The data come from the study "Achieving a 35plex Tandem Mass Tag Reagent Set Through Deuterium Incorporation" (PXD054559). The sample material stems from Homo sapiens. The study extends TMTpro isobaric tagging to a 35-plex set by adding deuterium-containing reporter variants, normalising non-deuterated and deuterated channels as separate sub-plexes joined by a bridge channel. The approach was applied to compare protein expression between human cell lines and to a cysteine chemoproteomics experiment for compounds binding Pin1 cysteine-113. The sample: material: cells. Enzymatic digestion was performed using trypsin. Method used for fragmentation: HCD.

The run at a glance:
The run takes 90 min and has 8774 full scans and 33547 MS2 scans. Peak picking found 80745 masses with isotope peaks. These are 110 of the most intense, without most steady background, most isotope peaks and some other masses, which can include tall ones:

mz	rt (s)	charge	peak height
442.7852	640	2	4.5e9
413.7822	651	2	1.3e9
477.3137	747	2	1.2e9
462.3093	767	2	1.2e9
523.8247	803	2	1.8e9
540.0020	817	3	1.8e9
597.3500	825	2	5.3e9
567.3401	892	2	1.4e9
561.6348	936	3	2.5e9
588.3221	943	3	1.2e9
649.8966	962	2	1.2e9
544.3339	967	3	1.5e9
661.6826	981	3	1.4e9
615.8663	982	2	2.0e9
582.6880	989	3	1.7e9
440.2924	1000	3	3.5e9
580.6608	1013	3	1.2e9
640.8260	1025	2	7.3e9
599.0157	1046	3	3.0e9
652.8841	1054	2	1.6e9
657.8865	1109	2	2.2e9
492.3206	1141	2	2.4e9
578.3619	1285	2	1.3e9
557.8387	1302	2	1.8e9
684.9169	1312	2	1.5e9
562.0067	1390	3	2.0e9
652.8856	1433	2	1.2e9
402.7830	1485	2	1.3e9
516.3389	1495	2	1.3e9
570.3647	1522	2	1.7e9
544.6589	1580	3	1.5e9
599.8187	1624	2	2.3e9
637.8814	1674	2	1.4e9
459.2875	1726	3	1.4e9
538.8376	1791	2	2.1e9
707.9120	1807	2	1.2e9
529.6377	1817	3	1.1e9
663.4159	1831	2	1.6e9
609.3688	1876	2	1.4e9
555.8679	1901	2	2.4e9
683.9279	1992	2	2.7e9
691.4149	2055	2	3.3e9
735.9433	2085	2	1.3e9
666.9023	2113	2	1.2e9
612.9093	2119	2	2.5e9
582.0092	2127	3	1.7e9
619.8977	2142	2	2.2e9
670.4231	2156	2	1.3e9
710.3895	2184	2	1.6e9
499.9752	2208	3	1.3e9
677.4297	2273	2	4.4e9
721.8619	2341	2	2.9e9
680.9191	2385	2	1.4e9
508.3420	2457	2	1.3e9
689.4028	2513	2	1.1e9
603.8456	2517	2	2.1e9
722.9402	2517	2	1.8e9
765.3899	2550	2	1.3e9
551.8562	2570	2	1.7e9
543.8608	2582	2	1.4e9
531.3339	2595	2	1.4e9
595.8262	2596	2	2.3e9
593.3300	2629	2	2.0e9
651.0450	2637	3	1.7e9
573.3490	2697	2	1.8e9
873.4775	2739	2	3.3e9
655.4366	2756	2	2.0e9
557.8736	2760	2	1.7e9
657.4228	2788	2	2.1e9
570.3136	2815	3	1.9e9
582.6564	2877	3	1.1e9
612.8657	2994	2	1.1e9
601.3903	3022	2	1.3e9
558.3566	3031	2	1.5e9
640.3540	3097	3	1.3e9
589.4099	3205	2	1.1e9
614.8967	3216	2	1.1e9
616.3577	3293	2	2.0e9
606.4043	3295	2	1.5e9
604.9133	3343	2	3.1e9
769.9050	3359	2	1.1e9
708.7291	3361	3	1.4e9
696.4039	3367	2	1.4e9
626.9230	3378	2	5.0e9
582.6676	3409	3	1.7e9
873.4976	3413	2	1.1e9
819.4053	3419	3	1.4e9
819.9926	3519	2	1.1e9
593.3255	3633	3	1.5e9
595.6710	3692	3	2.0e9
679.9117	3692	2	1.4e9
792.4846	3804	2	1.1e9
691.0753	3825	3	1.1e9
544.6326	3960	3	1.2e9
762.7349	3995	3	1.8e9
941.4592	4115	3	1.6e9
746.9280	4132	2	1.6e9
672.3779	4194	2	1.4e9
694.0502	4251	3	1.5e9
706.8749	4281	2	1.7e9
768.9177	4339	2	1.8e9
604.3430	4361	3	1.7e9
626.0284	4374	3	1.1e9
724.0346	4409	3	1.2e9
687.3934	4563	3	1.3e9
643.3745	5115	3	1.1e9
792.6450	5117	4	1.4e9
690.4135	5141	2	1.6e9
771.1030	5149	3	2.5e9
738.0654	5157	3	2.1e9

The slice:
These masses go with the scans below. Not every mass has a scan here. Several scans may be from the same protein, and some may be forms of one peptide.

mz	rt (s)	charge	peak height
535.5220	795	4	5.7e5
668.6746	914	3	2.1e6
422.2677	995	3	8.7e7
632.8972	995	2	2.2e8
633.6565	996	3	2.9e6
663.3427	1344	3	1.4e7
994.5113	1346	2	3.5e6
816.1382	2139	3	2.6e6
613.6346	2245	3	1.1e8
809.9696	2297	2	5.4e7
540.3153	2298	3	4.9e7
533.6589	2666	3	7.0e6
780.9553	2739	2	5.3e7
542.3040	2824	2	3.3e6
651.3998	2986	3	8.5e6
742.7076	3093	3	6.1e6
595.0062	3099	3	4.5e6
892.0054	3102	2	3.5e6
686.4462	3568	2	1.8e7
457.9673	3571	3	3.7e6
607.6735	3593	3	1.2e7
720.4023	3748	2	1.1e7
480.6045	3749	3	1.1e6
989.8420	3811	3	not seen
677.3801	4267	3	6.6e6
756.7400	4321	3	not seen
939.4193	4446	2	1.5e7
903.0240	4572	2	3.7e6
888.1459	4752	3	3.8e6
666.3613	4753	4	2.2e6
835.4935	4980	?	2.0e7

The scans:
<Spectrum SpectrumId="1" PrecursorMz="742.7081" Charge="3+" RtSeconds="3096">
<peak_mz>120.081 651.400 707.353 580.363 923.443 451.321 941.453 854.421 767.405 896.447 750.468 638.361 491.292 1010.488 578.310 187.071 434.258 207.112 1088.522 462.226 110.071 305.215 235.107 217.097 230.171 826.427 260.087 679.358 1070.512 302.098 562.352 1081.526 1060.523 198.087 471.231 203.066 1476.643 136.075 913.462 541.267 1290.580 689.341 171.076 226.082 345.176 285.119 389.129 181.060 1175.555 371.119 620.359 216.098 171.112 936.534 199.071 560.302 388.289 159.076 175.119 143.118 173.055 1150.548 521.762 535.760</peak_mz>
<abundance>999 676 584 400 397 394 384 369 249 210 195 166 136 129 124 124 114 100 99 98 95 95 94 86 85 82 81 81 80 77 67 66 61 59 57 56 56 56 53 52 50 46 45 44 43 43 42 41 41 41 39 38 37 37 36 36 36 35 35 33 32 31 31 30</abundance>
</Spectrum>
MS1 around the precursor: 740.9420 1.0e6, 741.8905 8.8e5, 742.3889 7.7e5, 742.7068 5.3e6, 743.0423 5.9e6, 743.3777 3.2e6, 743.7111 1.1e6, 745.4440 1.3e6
Explained peaks:
120.081,immonium F
651.400,y3+
707.353,b4+
580.363,y2+
923.443,b6-H2O+
451.321,y1+
941.453,b6+
854.421,b5+
750.468,y4+
578.310,b3+
187.071,int. GE
434.258,b1+
207.112,int. FS-CO
1088.522,b7+
305.215,whole tag
235.107,int. FS
217.097,int. FS-H2O
826.427,a5+
260.087,int. SDG
679.358,a4+
1070.512,b7-H2O+
302.098,int. DGE
562.352,y2-H2O+
1060.523,a7+
203.066,int. SD
1476.643,b11+
913.462,a6+
1290.580,b9+
689.341,b4-H2O+
389.129,int. SDGE
1175.555,b8+
171.112,int. VA
936.534,y6+
560.302,b3-H2O+
159.076,int. GE-CO
143.118,int. VA-CO
173.055,int. DG
Best candidate: [+304.2071]-EGSEFSFSDGEVAEK[+304.2071] (confidence 99%)
Protein: Serine/threonine-protein kinase RIO2 (RIOK2, Q9BVS4)

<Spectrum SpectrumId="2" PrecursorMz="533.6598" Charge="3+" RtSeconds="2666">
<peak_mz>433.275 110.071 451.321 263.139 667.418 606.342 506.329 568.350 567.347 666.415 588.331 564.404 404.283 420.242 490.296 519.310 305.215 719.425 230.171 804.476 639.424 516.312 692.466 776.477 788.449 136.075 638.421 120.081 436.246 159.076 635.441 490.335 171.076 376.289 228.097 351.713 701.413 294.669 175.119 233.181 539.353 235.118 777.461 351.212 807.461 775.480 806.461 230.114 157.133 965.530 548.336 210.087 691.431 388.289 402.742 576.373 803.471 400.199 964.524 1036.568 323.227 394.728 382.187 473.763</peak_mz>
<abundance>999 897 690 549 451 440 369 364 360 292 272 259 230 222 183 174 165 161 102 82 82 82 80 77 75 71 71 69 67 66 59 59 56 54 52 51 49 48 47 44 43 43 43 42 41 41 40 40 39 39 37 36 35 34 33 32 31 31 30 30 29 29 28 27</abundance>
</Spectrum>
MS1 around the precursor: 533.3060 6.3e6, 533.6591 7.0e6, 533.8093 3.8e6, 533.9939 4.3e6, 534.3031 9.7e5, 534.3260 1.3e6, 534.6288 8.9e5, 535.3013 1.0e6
Explained peaks:
451.321,y1+
606.342,b3+
588.331,b3-H2O+
564.404,y2+
420.242,b1+
519.310,b2+
305.215,whole tag
719.425,b4+
692.466,y4+
776.477,y5-NH3+
788.449,b5-H2O+
635.441,y3+
701.413,b4-H2O+
807.461,b5+ isotope
806.461,b5+
230.114,int. TGA
691.431,a4+
964.524,b7+
Best candidate: [+304.2071]-DVSLSTGAIK[+304.2071] (confidence 99%)
Protein: Protein cordon-bleu (COBL, O75128)

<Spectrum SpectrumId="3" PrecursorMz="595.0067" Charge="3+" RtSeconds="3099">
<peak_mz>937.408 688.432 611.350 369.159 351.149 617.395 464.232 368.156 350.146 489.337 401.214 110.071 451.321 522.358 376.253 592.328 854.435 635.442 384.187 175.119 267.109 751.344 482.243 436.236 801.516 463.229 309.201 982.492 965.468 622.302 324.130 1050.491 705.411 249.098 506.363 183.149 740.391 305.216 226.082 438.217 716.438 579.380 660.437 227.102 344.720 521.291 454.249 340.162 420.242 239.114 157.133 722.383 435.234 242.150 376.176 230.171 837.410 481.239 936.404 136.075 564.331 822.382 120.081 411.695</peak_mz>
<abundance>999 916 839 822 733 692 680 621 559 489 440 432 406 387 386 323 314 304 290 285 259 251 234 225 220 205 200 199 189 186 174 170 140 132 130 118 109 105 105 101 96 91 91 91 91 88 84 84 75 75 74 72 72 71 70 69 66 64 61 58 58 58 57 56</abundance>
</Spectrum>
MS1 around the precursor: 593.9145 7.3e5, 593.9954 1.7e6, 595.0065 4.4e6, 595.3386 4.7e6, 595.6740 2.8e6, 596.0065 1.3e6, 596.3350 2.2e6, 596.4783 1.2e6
Explained peaks:
688.432,b4+
611.350,y5+
617.395,b3+
489.337,b2+
401.214,y3+
376.253,b1+
854.435,y7+
384.187,y3-NH3+
175.119,y1+
801.516,b5+
982.492,y8+
965.468,y8-NH3+
740.391,y6+
305.216,whole tag
660.437,a4+
722.383,y6-H2O+
837.410,y7-NH3+
Best candidate: [+304.2071]-ALQALQNEPIPER (confidence 99%)
Protein: Double-stranded RNA-binding protein Staufen homolog 2 (STAU2, Q9NUL3)

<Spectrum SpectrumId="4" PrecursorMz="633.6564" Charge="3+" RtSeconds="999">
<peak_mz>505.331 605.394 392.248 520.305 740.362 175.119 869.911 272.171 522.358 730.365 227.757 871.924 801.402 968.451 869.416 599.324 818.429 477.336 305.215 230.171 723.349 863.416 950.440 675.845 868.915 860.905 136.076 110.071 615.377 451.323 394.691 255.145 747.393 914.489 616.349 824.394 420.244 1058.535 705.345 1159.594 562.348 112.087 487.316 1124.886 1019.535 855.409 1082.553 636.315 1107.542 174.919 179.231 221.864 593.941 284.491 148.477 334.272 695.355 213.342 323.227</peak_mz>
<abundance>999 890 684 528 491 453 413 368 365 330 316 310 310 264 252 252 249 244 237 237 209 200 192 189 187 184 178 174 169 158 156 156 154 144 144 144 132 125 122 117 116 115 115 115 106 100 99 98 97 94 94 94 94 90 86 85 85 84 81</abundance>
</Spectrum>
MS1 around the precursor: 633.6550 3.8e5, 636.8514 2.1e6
Explained peaks:
392.248,a1+
740.362,y14++
175.119,y1+
272.171,y2+
730.365,y6-NH3+
801.402,y7-NH3+
968.451,b7+
599.324,y5-NH3+
818.429,y7+
305.215,whole tag
723.349,b4+
950.440,b7-H2O+
675.845,y13++
255.145,y2-NH3+
747.393,y6+
914.489,y8-NH3+
616.349,y5+
824.394,b5+
420.244,b1+
1058.535,y10-NH3+
1159.594,y11-NH3+
112.087,immonium R-NH3
636.315,b3+
695.355,a4+
Best candidate: [+304.2071]-DESSTGSLAMSTRPR (confidence 99%)
Protein: Nucleolar protein 8 (NOL8, Q76FK4)

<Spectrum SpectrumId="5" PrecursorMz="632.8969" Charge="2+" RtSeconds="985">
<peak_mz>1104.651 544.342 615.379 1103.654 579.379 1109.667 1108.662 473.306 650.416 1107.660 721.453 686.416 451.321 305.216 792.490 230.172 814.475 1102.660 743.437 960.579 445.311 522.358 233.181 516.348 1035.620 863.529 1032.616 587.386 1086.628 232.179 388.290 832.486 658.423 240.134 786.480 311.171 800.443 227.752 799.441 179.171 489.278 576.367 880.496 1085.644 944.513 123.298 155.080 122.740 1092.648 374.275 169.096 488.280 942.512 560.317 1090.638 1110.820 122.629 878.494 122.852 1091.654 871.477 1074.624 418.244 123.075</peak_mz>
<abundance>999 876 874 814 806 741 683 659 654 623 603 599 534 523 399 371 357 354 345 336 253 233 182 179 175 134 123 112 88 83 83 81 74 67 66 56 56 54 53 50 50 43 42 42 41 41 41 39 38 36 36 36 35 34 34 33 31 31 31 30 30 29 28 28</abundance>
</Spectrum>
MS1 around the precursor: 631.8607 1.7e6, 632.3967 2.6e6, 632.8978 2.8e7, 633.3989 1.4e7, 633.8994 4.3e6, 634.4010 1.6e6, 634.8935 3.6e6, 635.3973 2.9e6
Explained peaks:
544.342,b3+
615.379,b4+
579.379,y3+
473.306,b2+
650.416,y4+
721.453,y5+
686.416,b5+
451.321,y1+
305.216,whole tag
792.490,y6+
814.475,b7+
743.437,b6+
445.311,a2+
522.358,y2+
516.348,a3+
863.529,y7+
587.386,a4+
658.423,a5+
786.480,a7+
374.275,a1+
Best candidate: [+304.2071]-PAAAAGAK[+304.2071] (confidence 90%)

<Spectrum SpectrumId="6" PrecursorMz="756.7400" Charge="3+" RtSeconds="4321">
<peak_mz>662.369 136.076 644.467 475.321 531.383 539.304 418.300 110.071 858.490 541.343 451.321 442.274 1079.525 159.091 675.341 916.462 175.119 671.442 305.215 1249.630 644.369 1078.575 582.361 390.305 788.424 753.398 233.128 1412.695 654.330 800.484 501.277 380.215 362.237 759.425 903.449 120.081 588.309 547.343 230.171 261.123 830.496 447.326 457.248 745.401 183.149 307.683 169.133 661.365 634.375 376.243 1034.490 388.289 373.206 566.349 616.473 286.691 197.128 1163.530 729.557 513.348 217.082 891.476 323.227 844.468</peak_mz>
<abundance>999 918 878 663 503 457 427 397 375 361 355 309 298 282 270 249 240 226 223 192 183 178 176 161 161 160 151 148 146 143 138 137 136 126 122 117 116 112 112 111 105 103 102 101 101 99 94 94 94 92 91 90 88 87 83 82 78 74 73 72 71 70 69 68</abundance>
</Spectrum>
Explained peaks:
136.076,immonium Y
110.071,immonium H
541.343,b2+
451.321,y1+
442.274,b1+
159.091,immonium W
305.215,whole tag
582.361,y2+
376.243,b4++
513.348,a2+
Best candidate: [+304.2071]-HVPLYDQWEDVMK[+304.2071] (confidence 90%)
Protein: Lethal(3)malignant brain tumor-like protein 2 (L3MBTL2, Q969R5)

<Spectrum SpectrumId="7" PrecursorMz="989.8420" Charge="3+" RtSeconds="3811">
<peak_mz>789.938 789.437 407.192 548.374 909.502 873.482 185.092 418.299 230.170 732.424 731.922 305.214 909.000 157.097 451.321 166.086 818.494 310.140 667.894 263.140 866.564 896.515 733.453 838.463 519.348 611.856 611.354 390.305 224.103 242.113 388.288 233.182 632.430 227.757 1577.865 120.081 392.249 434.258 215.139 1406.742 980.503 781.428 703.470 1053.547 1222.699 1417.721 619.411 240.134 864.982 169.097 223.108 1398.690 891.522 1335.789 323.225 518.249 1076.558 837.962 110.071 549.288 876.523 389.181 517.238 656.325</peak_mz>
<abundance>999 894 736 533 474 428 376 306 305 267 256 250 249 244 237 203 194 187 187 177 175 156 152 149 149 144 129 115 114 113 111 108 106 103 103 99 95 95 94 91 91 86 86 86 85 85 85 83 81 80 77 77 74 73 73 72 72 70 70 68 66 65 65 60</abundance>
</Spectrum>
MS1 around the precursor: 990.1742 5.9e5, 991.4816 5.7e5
Explained peaks:
789.938,b8++ isotope
789.437,b8++
407.192,y4+
909.502,b11++ isotope
873.482,b10++
732.424,b7++ isotope
731.922,b7++
305.214,whole tag
909.000,b11++
166.086,y1+
310.140,y3+
667.894,b6++
866.564,b2+
611.856,b5++ isotope
611.354,b5++
224.103,int. PSG-H2O
242.113,int. PSG
1577.865,b8+
120.081,immonium F
434.258,b1+
240.134,int. PAA
223.108,y2+
837.962,b9++
389.181,y4-H2O+
517.238,y5-H2O+
Best candidate: [+304.2071]-EK[+304.2071]PEEIQDPAALTSDAEQPSGF (confidence 99%)
Protein: Nucleolar protein 8 (NOL8, Q76FK4)

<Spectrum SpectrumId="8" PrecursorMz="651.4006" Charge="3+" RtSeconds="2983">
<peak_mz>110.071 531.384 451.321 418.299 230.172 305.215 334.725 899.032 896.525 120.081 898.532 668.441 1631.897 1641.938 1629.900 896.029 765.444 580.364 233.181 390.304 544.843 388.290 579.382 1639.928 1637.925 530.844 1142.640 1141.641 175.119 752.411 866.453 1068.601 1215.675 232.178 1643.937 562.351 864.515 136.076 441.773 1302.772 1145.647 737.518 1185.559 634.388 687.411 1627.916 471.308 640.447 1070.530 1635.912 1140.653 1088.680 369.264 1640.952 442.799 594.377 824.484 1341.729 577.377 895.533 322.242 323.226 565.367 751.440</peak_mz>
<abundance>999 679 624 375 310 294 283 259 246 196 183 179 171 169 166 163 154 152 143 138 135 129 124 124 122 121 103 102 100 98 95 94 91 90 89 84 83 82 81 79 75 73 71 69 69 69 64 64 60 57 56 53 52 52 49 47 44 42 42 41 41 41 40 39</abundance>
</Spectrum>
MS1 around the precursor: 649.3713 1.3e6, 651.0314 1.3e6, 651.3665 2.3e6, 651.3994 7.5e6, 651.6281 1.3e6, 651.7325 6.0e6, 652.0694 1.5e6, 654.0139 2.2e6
Explained peaks:
451.321,y1+
305.215,whole tag
120.081,immonium F
765.444,y4+
544.843,b4++
579.382,y2+
1068.601,y7+
1215.675,y8+
562.351,y2-NH3+
864.515,y5+
1302.772,b6+
737.518,b1+
687.411,b7++
471.308,b3++
1088.680,b4+
369.264,b1++
442.799,b2++
594.377,b5++
751.440,b8++
Best candidate: [+304.2071]-K[+304.2071]FGFVDAQK[+304.2071] (confidence 99%)
Protein: Pre-mRNA-processing-splicing factor 8 (PRPF8, Q6P2Q9)

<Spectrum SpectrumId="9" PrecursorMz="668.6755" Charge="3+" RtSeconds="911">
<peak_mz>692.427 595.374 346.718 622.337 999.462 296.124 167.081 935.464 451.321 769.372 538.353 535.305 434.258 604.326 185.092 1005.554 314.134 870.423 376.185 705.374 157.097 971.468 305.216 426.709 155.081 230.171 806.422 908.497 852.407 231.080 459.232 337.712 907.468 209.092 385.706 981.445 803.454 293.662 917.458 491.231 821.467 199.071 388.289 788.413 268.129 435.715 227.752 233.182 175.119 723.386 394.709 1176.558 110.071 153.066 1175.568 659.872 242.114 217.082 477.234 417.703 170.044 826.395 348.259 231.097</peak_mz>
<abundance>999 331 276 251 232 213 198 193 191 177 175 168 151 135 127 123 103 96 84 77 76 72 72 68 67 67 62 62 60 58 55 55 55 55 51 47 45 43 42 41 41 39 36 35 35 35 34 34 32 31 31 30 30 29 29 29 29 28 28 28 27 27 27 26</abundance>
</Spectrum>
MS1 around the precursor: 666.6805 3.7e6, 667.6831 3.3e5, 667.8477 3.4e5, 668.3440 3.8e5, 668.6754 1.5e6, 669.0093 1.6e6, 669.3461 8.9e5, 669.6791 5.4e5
Explained peaks:
692.427,y4+
595.374,y3+
346.718,y4++
622.337,b3+
999.462,b6+
296.124,int. EPS-H2O
167.081,int. PS-H2O
935.464,b6-CH4SO+
451.321,y1+
769.372,b4+
538.353,y2+
535.305,b2+
434.258,b1+
604.326,b3-H2O+
185.092,int. PS
1005.554,y7+
314.134,int. EPS
870.423,b5+
705.374,b4-CH4SO+
157.097,int. PS-CO
971.468,a6+
305.216,whole tag
155.081,int. PG
806.422,b5-CH4SO+
908.497,y6+
852.407,b5-H2O+
337.712,y4-H2O++
981.445,b6-H2O+
803.454,y5-H2O+
821.467,y5+
199.071,int. SE-H2O
242.114,int. PGS
217.082,int. SE
231.097,int. TE
Best candidate: [+304.2071]-ETSM[+15.9949]TEPSEPGSK[+304.2071] (confidence 99%)
Protein: G patch domain-containing protein 8 (GPATCH8, Q9UKJ3)

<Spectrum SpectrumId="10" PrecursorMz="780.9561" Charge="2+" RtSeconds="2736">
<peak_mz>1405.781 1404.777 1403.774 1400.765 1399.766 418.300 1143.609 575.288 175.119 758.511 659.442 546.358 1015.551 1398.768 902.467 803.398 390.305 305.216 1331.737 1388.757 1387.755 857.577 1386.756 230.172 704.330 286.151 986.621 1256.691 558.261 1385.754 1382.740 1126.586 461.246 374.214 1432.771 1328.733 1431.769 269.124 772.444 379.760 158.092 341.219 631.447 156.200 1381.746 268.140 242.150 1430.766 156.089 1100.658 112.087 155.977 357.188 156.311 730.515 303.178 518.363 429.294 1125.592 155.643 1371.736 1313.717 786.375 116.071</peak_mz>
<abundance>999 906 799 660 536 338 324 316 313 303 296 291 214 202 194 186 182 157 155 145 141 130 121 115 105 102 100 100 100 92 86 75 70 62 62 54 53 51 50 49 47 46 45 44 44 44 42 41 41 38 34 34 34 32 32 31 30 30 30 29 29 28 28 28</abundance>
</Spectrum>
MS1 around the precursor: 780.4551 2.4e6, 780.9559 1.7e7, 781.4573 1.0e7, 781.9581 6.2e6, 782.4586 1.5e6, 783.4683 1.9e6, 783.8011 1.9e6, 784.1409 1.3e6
Explained peaks:
418.300,b1+
1143.609,y10+
575.288,y5+
175.119,y1+
758.511,b4+
659.442,b3+
546.358,b2+
1015.551,y9+
902.467,y8+
803.398,y7+
390.305,a1+
305.216,whole tag
857.577,b5+
704.330,y6+
286.151,y2-NH3+
986.621,b6+
558.261,y5-NH3+
1126.586,y10-NH3+
461.246,y4+
374.214,y3+
772.444,parent-NH3++
158.092,y1-NH3+
341.219,int. QLV
631.447,a3+
1100.658,b7+
112.087,immonium R-NH3
357.188,y3-NH3+
730.515,a4+
303.178,y2+
518.363,a2+
1125.592,y10-H2O+
786.375,y7-NH3+
Best candidate: [+304.2071]-LQLVVENSAQR (confidence 99%)
Protein: Coiled-coil domain-containing protein 22 (CCDC22, O60826)

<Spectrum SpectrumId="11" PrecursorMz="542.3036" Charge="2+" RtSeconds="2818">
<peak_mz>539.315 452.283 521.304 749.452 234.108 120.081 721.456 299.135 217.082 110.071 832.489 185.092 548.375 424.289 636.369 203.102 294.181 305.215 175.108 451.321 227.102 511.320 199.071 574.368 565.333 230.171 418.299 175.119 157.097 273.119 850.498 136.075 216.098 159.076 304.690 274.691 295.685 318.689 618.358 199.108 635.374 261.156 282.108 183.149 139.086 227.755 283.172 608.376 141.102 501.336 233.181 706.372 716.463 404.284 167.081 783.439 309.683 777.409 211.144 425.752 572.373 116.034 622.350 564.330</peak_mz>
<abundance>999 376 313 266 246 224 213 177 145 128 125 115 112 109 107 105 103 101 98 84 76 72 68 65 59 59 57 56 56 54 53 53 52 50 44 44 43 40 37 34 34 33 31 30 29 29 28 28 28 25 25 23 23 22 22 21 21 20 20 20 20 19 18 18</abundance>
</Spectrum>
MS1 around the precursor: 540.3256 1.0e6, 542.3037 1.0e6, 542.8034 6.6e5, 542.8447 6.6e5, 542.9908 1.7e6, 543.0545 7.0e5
Explained peaks:
539.315,b2+
452.283,b1+
521.304,b2-H2O+
749.452,b4+
234.108,y2+
120.081,immonium F
721.456,a4+
217.082,y2-NH3+
832.489,b5-H2O+
185.092,int. SP
424.289,a1+
636.369,b3+
203.102,int. TT
305.215,whole tag
175.108,int. TT-CO
511.320,a2+
157.097,int. SP-CO
850.498,b5+
216.098,y2-H2O+
618.358,b3-H2O+
183.149,int. PL-CO
608.376,a3+
167.081,int. SP-H2O
211.144,int. PL
116.034,y1-NH3+
Best candidate: [+304.2071]-FSPLTTN (confidence 95%)
Protein: ATP synthase peripheral stalk subunit OSCP, mitochondrial (ATP5PO, P48047)

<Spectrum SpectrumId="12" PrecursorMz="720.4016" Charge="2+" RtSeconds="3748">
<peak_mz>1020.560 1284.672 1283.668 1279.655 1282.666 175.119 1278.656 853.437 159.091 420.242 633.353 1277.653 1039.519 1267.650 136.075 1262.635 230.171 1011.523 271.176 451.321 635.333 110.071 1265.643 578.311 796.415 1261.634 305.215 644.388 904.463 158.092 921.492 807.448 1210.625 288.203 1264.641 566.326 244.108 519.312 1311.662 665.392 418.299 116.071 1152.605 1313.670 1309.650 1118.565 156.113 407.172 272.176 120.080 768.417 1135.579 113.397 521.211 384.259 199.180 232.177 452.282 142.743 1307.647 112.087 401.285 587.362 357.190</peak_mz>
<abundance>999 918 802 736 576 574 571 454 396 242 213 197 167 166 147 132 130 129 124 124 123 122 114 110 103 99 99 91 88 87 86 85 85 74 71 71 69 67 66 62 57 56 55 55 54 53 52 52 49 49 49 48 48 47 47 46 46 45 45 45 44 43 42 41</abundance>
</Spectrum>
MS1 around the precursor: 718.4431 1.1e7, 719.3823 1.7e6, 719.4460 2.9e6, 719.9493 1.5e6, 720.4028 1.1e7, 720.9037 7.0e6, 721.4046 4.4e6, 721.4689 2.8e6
Explained peaks:
1020.560,y8+
175.119,y1+
853.437,b5+
159.091,immonium W
420.242,b1+
633.353,b3+
1039.519,b6+
136.075,immonium Y
1011.523,a6+
271.176,y2-NH3+
796.415,b4+
305.215,whole tag
644.388,y5+
904.463,y7-NH3+
158.092,y1-NH3+
921.492,y7+
807.448,y6+
288.203,y2+
519.312,b2+
1152.605,b7+
407.172,int. YGW
768.417,a4+
1135.579,b7-NH3+
521.211,int. NYGW
384.259,y3-NH3+
112.087,immonium R-NH3
401.285,y3+
587.362,y4+
357.190,int. GWI
Best candidate: [+304.2071]-DVNYGWIIR (confidence 99%)
Protein: Cytochrome b (MT-CYB, P00156)

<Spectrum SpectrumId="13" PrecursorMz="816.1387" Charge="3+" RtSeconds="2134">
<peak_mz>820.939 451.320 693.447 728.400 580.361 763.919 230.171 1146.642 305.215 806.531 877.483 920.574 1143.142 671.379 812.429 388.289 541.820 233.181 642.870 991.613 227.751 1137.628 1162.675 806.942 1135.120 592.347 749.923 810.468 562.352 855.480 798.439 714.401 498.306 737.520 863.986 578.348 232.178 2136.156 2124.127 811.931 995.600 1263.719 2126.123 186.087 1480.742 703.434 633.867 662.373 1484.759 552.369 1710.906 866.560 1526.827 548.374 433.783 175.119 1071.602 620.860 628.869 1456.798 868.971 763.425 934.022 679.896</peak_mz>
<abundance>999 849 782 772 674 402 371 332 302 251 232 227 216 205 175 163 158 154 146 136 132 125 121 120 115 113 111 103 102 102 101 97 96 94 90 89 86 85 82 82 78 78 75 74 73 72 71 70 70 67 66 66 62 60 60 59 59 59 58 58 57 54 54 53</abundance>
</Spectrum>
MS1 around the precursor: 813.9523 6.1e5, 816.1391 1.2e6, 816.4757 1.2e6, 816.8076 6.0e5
Explained peaks:
820.939,b10++
451.320,y1+
693.447,y3+
728.400,b8++
580.361,y2+
763.919,b9++
305.215,whole tag
806.531,y4+
877.483,b11++
920.574,y5+
671.379,b7++
812.429,b10-NH3++
541.820,b4++
642.870,b6++
991.613,y6+
1162.675,y8+
592.347,b5++
810.468,parent-NH3+++
562.352,y2-H2O+
498.306,b3++
737.520,b1+
811.931,b10-H2O++
995.600,b3+
1263.719,y9+
186.087,int. NA
633.867,b6-H2O++
662.373,b7-H2O++
866.560,b2+
1526.827,b9+
433.783,b2++
868.971,b11-NH3++
934.022,b12++
Best candidate: [+304.2071]-K[+304.2071]EESTTGNANLLEK[+304.2071] (confidence 99%)
Protein: Nucleolar protein 8 (NOL8, Q76FK4)

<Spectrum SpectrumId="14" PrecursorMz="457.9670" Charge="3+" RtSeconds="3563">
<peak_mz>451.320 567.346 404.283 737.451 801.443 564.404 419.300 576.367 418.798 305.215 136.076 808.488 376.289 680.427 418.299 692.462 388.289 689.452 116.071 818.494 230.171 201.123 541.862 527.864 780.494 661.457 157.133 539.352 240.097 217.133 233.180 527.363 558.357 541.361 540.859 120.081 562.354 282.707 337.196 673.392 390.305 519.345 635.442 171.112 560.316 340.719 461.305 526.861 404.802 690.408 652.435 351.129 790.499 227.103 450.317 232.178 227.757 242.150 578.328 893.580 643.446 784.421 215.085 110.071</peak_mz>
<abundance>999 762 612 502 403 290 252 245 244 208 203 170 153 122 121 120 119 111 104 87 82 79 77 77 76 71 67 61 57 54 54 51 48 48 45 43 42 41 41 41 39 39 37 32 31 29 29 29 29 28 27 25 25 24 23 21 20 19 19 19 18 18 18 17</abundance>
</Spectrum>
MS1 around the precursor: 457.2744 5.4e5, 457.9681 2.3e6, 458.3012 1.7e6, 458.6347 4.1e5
Explained peaks:
451.320,y1+
567.346,b2+
404.283,b1+
737.451,b4+
564.404,y2+
305.215,whole tag
136.076,immonium Y
808.488,b5+
376.289,a1+
680.427,b3+
692.462,y4+
780.494,a5+
539.352,a2+
282.707,y2++
635.442,y3+
171.112,int. LG
652.435,a3+
242.150,int. LGA
Best candidate: [+304.2071]-VYLGALK[+304.2071] (confidence 99%)
Protein: Pre-mRNA-processing-splicing factor 8 (PRPF8, Q6P2Q9)

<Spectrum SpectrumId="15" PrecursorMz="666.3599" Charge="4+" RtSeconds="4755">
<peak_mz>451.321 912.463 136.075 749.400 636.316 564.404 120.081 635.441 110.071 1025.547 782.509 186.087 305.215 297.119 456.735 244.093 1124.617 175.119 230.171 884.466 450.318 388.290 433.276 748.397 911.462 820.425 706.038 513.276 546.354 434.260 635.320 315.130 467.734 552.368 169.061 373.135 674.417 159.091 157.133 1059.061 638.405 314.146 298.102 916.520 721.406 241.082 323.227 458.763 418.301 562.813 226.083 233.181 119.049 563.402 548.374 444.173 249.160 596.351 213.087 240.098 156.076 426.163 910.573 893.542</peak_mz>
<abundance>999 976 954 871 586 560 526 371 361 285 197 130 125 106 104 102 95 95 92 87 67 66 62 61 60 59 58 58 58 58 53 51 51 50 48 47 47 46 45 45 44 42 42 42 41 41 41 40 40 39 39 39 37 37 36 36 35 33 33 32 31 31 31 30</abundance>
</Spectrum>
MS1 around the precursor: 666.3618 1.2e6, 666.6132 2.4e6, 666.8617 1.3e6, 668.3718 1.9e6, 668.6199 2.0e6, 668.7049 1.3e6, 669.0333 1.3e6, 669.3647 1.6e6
Explained peaks:
451.321,y1+
912.463,b5+
136.075,immonium Y
749.400,b4+
636.316,b3+
564.404,y2+
120.081,immonium F
635.441,y3+
1025.547,b6+
782.509,y4+
186.087,int. AN
305.215,whole tag
297.119,int. ANE-H2O
244.093,int. NE
1124.617,b7+
884.466,a5+
434.260,b1+
315.130,int. ANE
373.135,int. NEE
314.146,int. GQQ
721.406,a4+
226.083,int. NE-H2O
444.173,int. ANEE
910.573,y5+
893.542,y5-NH3+
Best candidate: [+304.2071]-ESDIYIVANEEGQQFALK[+304.2071] (confidence 99%)
Protein: Serine/threonine-protein kinase RIO2 (RIOK2, Q9BVS4)

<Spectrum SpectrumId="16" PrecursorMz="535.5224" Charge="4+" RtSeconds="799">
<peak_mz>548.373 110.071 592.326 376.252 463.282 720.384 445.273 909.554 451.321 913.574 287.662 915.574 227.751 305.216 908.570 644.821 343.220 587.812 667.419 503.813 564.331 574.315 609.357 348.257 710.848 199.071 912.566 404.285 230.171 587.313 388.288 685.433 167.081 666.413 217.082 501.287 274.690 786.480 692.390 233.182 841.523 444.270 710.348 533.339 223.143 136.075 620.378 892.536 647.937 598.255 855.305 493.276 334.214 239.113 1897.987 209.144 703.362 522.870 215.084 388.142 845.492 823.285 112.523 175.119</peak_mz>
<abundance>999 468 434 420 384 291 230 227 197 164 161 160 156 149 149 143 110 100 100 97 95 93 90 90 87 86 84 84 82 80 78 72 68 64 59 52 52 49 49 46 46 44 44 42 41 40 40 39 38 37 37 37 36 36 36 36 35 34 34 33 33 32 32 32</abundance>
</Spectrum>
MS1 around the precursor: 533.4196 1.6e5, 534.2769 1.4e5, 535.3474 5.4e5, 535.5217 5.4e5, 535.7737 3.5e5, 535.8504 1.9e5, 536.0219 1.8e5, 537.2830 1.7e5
Explained peaks:
548.373,y2+
110.071,immonium H
592.326,b3+
376.252,b1+
463.282,b2+
720.384,b4+
445.273,b2-H2O+
451.321,y1+
305.216,whole tag
644.821,y9++
343.220,y3++
587.812,y8++ isotope
667.419,y3-H2O+
564.331,a3+
574.315,b3-H2O+
348.257,a1+
199.071,int. SE-H2O
587.313,y8++
685.433,y3+
217.082,int. SE
501.287,y6++
274.690,y2++
786.480,y4+
692.390,a4+
444.270,y5++
710.348,y10++
239.113,int. TH
703.362,b4-NH3+
Best candidate: [+304.2071]-ASEQMDGDNTTHPK[+304.2071] (confidence 99%)
Protein: G patch domain-containing protein 8 (GPATCH8, Q9UKJ3)

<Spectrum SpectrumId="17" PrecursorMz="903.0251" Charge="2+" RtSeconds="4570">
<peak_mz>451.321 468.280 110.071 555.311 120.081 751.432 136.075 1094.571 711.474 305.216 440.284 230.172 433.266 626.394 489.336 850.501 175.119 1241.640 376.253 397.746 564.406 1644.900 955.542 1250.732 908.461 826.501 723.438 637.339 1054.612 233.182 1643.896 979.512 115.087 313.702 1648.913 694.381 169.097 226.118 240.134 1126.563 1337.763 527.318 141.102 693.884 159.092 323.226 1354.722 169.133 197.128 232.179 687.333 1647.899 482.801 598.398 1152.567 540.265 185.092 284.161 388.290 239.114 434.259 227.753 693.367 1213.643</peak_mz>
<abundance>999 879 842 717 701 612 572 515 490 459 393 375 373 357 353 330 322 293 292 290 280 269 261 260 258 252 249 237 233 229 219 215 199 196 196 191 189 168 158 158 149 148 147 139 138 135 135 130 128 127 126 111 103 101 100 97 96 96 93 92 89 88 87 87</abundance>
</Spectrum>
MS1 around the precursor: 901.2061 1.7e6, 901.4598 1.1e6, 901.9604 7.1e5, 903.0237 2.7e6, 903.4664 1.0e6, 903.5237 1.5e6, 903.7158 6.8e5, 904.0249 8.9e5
Explained peaks:
451.321,y1+
120.081,immonium F
751.432,b4+
1094.571,b7+
711.474,y3+
305.216,whole tag
1241.640,b8+
564.406,y2+
1250.732,y8-H2O+
723.438,a4+
1054.612,y6+
1354.722,b9+
1213.643,a8+
Best candidate: [+304.2071]-MTTLEDVFLK[+304.2071] (confidence 35%)
Protein: Cholesterol transporter ABCA5 (ABCA5, Q8WWZ7), if the peptide is right

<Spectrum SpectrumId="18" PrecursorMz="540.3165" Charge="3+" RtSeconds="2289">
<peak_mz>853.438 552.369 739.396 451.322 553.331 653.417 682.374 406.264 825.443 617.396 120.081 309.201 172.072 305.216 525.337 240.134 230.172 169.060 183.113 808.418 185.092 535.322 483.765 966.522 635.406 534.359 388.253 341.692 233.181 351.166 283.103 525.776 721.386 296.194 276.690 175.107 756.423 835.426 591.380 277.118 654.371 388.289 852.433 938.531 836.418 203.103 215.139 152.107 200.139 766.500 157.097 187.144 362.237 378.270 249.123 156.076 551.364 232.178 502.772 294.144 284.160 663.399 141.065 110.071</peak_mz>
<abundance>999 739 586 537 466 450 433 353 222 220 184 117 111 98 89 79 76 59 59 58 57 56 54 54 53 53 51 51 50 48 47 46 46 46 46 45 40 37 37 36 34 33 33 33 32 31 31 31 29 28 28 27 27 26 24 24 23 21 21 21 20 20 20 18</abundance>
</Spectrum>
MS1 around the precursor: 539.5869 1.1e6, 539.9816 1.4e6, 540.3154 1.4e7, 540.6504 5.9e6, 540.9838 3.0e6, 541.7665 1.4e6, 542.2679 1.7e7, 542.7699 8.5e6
Explained peaks:
853.438,b5+
552.369,y2+
739.396,b4+
451.322,y1+
553.331,b2+
653.417,y3+
682.374,b3+
406.264,b1+
825.443,a5+
120.081,immonium F
172.072,int. GN
305.216,whole tag
525.337,a2+
185.092,int. TT-H2O
535.322,b2-H2O+
966.522,b6+
635.406,y3-H2O+
534.359,y2-H2O+
721.386,b4-H2O+
276.690,y2++
175.107,int. TT-CO
835.426,b5-H2O+
277.118,int. FE
938.531,a6+
836.418,b5-NH3+
203.103,int. TT
215.139,int. LT
766.500,y4+
187.144,int. LT-CO
378.270,a1+
249.123,int. FE-CO
Best candidate: [+304.2071]-TFEGNLTTK[+304.2071] (confidence 99%)
Protein: Pre-mRNA-processing-splicing factor 8 (PRPF8, Q6P2Q9)

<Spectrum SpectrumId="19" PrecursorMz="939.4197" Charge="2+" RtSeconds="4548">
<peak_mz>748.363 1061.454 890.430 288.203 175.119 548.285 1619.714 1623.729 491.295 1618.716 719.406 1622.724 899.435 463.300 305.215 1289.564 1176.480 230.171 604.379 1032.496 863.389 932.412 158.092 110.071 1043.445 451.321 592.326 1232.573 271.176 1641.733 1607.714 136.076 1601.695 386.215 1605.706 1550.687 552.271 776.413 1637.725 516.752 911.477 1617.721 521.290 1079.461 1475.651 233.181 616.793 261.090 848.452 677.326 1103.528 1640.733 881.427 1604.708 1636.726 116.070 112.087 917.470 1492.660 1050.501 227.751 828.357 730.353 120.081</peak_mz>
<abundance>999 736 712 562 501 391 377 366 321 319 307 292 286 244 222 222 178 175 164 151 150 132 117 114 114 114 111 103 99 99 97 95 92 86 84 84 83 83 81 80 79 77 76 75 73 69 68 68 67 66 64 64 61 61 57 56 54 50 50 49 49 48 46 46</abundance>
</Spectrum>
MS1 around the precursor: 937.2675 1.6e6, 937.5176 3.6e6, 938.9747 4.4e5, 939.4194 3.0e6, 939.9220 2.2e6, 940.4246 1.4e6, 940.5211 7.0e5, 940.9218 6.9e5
Explained peaks: nothing assigned
Best candidate: not identified

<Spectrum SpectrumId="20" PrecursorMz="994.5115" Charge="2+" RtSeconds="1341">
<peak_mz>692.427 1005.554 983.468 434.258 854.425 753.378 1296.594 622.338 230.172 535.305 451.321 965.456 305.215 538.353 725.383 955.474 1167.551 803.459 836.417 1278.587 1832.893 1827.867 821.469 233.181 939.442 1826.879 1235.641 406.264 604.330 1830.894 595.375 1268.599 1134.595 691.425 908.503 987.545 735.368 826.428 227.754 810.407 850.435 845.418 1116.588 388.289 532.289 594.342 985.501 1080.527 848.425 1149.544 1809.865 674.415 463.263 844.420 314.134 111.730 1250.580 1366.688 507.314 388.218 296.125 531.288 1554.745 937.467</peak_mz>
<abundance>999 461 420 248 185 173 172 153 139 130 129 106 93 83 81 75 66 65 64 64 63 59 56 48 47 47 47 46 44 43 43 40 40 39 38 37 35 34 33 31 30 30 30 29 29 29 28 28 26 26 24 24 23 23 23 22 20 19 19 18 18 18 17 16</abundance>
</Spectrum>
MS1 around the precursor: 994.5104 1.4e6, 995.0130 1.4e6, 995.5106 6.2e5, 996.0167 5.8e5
Against scan 9, the neutral mass is about 16.00 Da lighter. The peaks in common include scan 9's b3+, y1+, y2+, y3+, y4+, y5+, y6+ and y7+. Shifted by that mass: that scan's b4+ to 753.378, b5+ to 854.425, b6+ to 983.468.
Explained peaks:
692.427,y4+
1005.554,y7+
983.468,b6+
434.258,b1+
854.425,b5+
753.378,b4+
1296.594,b9+
622.338,b3+
535.305,b2+
451.321,y1+
965.456,b6-H2O+
305.215,whole tag
538.353,y2+
725.383,a4+
955.474,a6+
1167.551,b8+
803.459,y5-H2O+
836.417,b5-H2O+
1278.587,b9-H2O+
821.469,y5+
1235.641,y9+
406.264,a1+
604.330,b3-H2O+
595.375,y3+
1268.599,a9+
1134.595,y8+
908.503,y6+
987.545,y7-H2O+
735.368,b4-H2O+
826.428,a5+
1116.588,y8-H2O+
594.342,a3+
985.501,parent-H2O++
1080.527,b7+
1149.544,b8-H2O+
674.415,y4-H2O+
314.134,int. EPS
1366.688,y10+
507.314,a2+
296.125,int. EPS-H2O
Best candidate: [+304.2071]-ETSMTEPSEPGSK[+304.2071] (confidence 99%)
Protein: G patch domain-containing protein 8 (GPATCH8, Q9UKJ3)

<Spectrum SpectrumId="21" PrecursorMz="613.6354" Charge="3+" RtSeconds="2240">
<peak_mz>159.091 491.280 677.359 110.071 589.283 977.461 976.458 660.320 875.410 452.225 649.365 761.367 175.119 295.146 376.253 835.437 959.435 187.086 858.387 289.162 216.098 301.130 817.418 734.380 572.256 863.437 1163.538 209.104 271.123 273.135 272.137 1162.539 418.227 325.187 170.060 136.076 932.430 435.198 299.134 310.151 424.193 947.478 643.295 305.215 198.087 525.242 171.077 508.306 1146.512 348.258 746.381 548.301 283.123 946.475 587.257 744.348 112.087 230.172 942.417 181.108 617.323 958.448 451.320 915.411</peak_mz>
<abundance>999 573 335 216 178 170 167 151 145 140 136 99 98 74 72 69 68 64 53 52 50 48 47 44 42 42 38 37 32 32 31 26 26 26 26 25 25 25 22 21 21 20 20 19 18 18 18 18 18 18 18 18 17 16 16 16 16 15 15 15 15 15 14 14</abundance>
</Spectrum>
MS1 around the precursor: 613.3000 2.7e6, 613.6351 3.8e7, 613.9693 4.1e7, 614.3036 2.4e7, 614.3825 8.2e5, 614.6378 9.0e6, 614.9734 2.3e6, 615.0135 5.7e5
Explained peaks:
159.091,immonium W
491.280,b2+
677.359,b3+
110.071,immonium H
589.283,y4+
977.461,y8+ isotope
976.458,y8+
660.320,y5+
875.410,y7+
452.225,y3+
649.365,a3+
761.367,y6+
175.119,y1+
295.146,y4++
376.253,b1+
835.437,a4+
959.435,y8-NH3+
858.387,y7-NH3+
289.162,y2+
216.098,int. TN
301.130,int. HY
572.256,y4-NH3+
863.437,b4+
1163.538,y9+ isotope
209.104,int. AH
273.135,int. HY-CO
272.137,y2-NH3+
1162.539,y9+
136.076,immonium Y
435.198,y3-NH3+
310.151,int. TAH
424.193,int. NTAH
643.295,y5-NH3+
305.215,whole tag
198.087,int. TN-H2O
348.258,a1+
946.475,b5-H2O+
744.348,y6-NH3+
112.087,immonium R-NH3
181.108,int. AH-CO
958.448,y8-H2O+
Best candidate: [+304.2071]-ADWWTNTAHYNR (confidence 99%)
Protein: Pre-mRNA-processing-splicing factor 8 (PRPF8, Q6P2Q9)

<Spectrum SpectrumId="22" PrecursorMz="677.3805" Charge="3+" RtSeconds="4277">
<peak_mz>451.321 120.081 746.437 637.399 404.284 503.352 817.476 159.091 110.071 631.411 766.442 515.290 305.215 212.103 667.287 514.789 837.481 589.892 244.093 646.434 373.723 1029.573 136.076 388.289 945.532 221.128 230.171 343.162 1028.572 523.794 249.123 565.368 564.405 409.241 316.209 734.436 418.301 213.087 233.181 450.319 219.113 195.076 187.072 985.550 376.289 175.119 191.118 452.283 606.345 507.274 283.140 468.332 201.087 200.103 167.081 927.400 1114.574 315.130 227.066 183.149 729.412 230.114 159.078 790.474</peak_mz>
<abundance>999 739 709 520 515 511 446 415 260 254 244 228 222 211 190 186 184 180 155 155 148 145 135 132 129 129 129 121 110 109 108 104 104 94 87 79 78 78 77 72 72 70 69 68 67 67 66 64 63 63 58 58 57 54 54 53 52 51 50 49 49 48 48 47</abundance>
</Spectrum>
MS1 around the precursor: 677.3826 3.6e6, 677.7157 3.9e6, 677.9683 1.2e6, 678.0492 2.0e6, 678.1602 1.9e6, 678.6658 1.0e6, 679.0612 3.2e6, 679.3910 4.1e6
Explained peaks:
451.321,y1+
120.081,immonium F
746.437,b4+
637.399,y2+
404.284,b1+
503.352,b2+
817.476,b5+
159.091,immonium W
631.411,b3+
766.442,y3+
305.215,whole tag
212.103,int. QT-H2O
837.481,y4+
244.093,int. QD
945.532,b6+
221.128,int. TF-CO
343.162,int. VQD
1028.572,b7-H2O+
249.123,int. TF
219.113,int. FA
187.072,int. DA
376.289,a1+
191.118,int. FA-CO
201.087,int. AE
200.103,int. AQ
315.130,int. QDA
729.412,b4-NH3+
230.114,int. QT
159.078,int. DA-CO
Best candidate: [+304.2071]-VVQDAQTFAEWK[+304.2071] (confidence 99%)
Protein: Alpha-N-acetylgalactosaminidase (NAGA, P17050)

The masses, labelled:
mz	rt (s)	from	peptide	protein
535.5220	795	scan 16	[+304.2071]-ASEQMDGDNTTHPK[+304.2071]	GPATCH8
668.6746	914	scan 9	[+304.2071]-ETSM[+15.9949]TEPSEPGSK[+304.2071]	GPATCH8
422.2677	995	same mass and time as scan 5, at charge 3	[+304.2071]-PAAAAGAK[+304.2071]	-
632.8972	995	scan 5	[+304.2071]-PAAAAGAK[+304.2071]	-
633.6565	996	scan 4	[+304.2071]-DESSTGSLAMSTRPR	NOL8
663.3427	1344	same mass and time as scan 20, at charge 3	[+304.2071]-ETSMTEPSEPGSK[+304.2071]	GPATCH8
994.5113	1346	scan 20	[+304.2071]-ETSMTEPSEPGSK[+304.2071]	GPATCH8
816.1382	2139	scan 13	[+304.2071]-K[+304.2071]EESTTGNANLLEK[+304.2071]	NOL8
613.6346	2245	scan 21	[+304.2071]-ADWWTNTAHYNR	PRPF8
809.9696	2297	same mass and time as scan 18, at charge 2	[+304.2071]-TFEGNLTTK[+304.2071]	PRPF8
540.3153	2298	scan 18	[+304.2071]-TFEGNLTTK[+304.2071]	PRPF8
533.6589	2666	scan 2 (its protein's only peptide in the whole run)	[+304.2071]-DVSLSTGAIK[+304.2071]	COBL (rests on one peptide)
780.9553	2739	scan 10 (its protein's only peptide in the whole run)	[+304.2071]-LQLVVENSAQR	CCDC22 (rests on one peptide)
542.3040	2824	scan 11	[+304.2071]-FSPLTTN	ATP5PO
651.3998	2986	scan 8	[+304.2071]-K[+304.2071]FGFVDAQK[+304.2071]	PRPF8
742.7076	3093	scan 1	[+304.2071]-EGSEFSFSDGEVAEK[+304.2071]	RIOK2
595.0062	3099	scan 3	[+304.2071]-ALQALQNEPIPER	STAU2
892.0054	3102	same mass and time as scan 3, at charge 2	[+304.2071]-ALQALQNEPIPER	STAU2
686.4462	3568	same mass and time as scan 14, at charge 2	[+304.2071]-VYLGALK[+304.2071]	PRPF8
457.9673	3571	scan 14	[+304.2071]-VYLGALK[+304.2071]	PRPF8
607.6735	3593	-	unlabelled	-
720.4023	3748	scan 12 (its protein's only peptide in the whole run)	[+304.2071]-DVNYGWIIR	MT-CYB (rests on one peptide)
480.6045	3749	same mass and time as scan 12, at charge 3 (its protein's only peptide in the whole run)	[+304.2071]-DVNYGWIIR	MT-CYB (rests on one peptide)
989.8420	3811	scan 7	[+304.2071]-EK[+304.2071]PEEIQDPAALTSDAEQPSGF	NOL8
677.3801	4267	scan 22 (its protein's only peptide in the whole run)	[+304.2071]-VVQDAQTFAEWK[+304.2071]	NAGA (rests on one peptide)
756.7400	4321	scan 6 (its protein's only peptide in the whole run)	[+304.2071]-HVPLYDQWEDVMK[+304.2071]	L3MBTL2 (rests on one peptide)
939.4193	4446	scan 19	unlabelled	-
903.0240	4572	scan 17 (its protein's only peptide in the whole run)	[+304.2071]-MTTLEDVFLK[+304.2071] (only a guess)	ABCA5, if the peptide is right (rests on one peptide)
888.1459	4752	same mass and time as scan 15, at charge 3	[+304.2071]-ESDIYIVANEEGQQFALK[+304.2071]	RIOK2
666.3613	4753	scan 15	[+304.2071]-ESDIYIVANEEGQQFALK[+304.2071]	RIOK2
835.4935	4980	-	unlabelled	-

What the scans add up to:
- Scans 1 and 15: 2 peptides of Serine/threonine-protein kinase RIO2 (RIOK2, Q9BVS4). These scans cover residues 106-123 and 330-344 of its 552 residues.
- Scans 4, 7 and 13: 3 peptides of Nucleolar protein 8 (NOL8, Q76FK4). These scans cover residues 106-119, 226-240 and 1023-1044 of its 1167 residues.
- Scans 8, 14, 18 and 21: 4 peptides of Pre-mRNA-processing-splicing factor 8 (PRPF8, Q6P2Q9). These scans cover residues 50-58, 87-93, 747-758 and 1793-1801 of its 2335 residues.
- Scans 9, 16 and 20: 2 peptides of G patch domain-containing protein 8 (GPATCH8, Q9UKJ3). These scans cover residues 416-429 and 467-479 of its 1502 residues.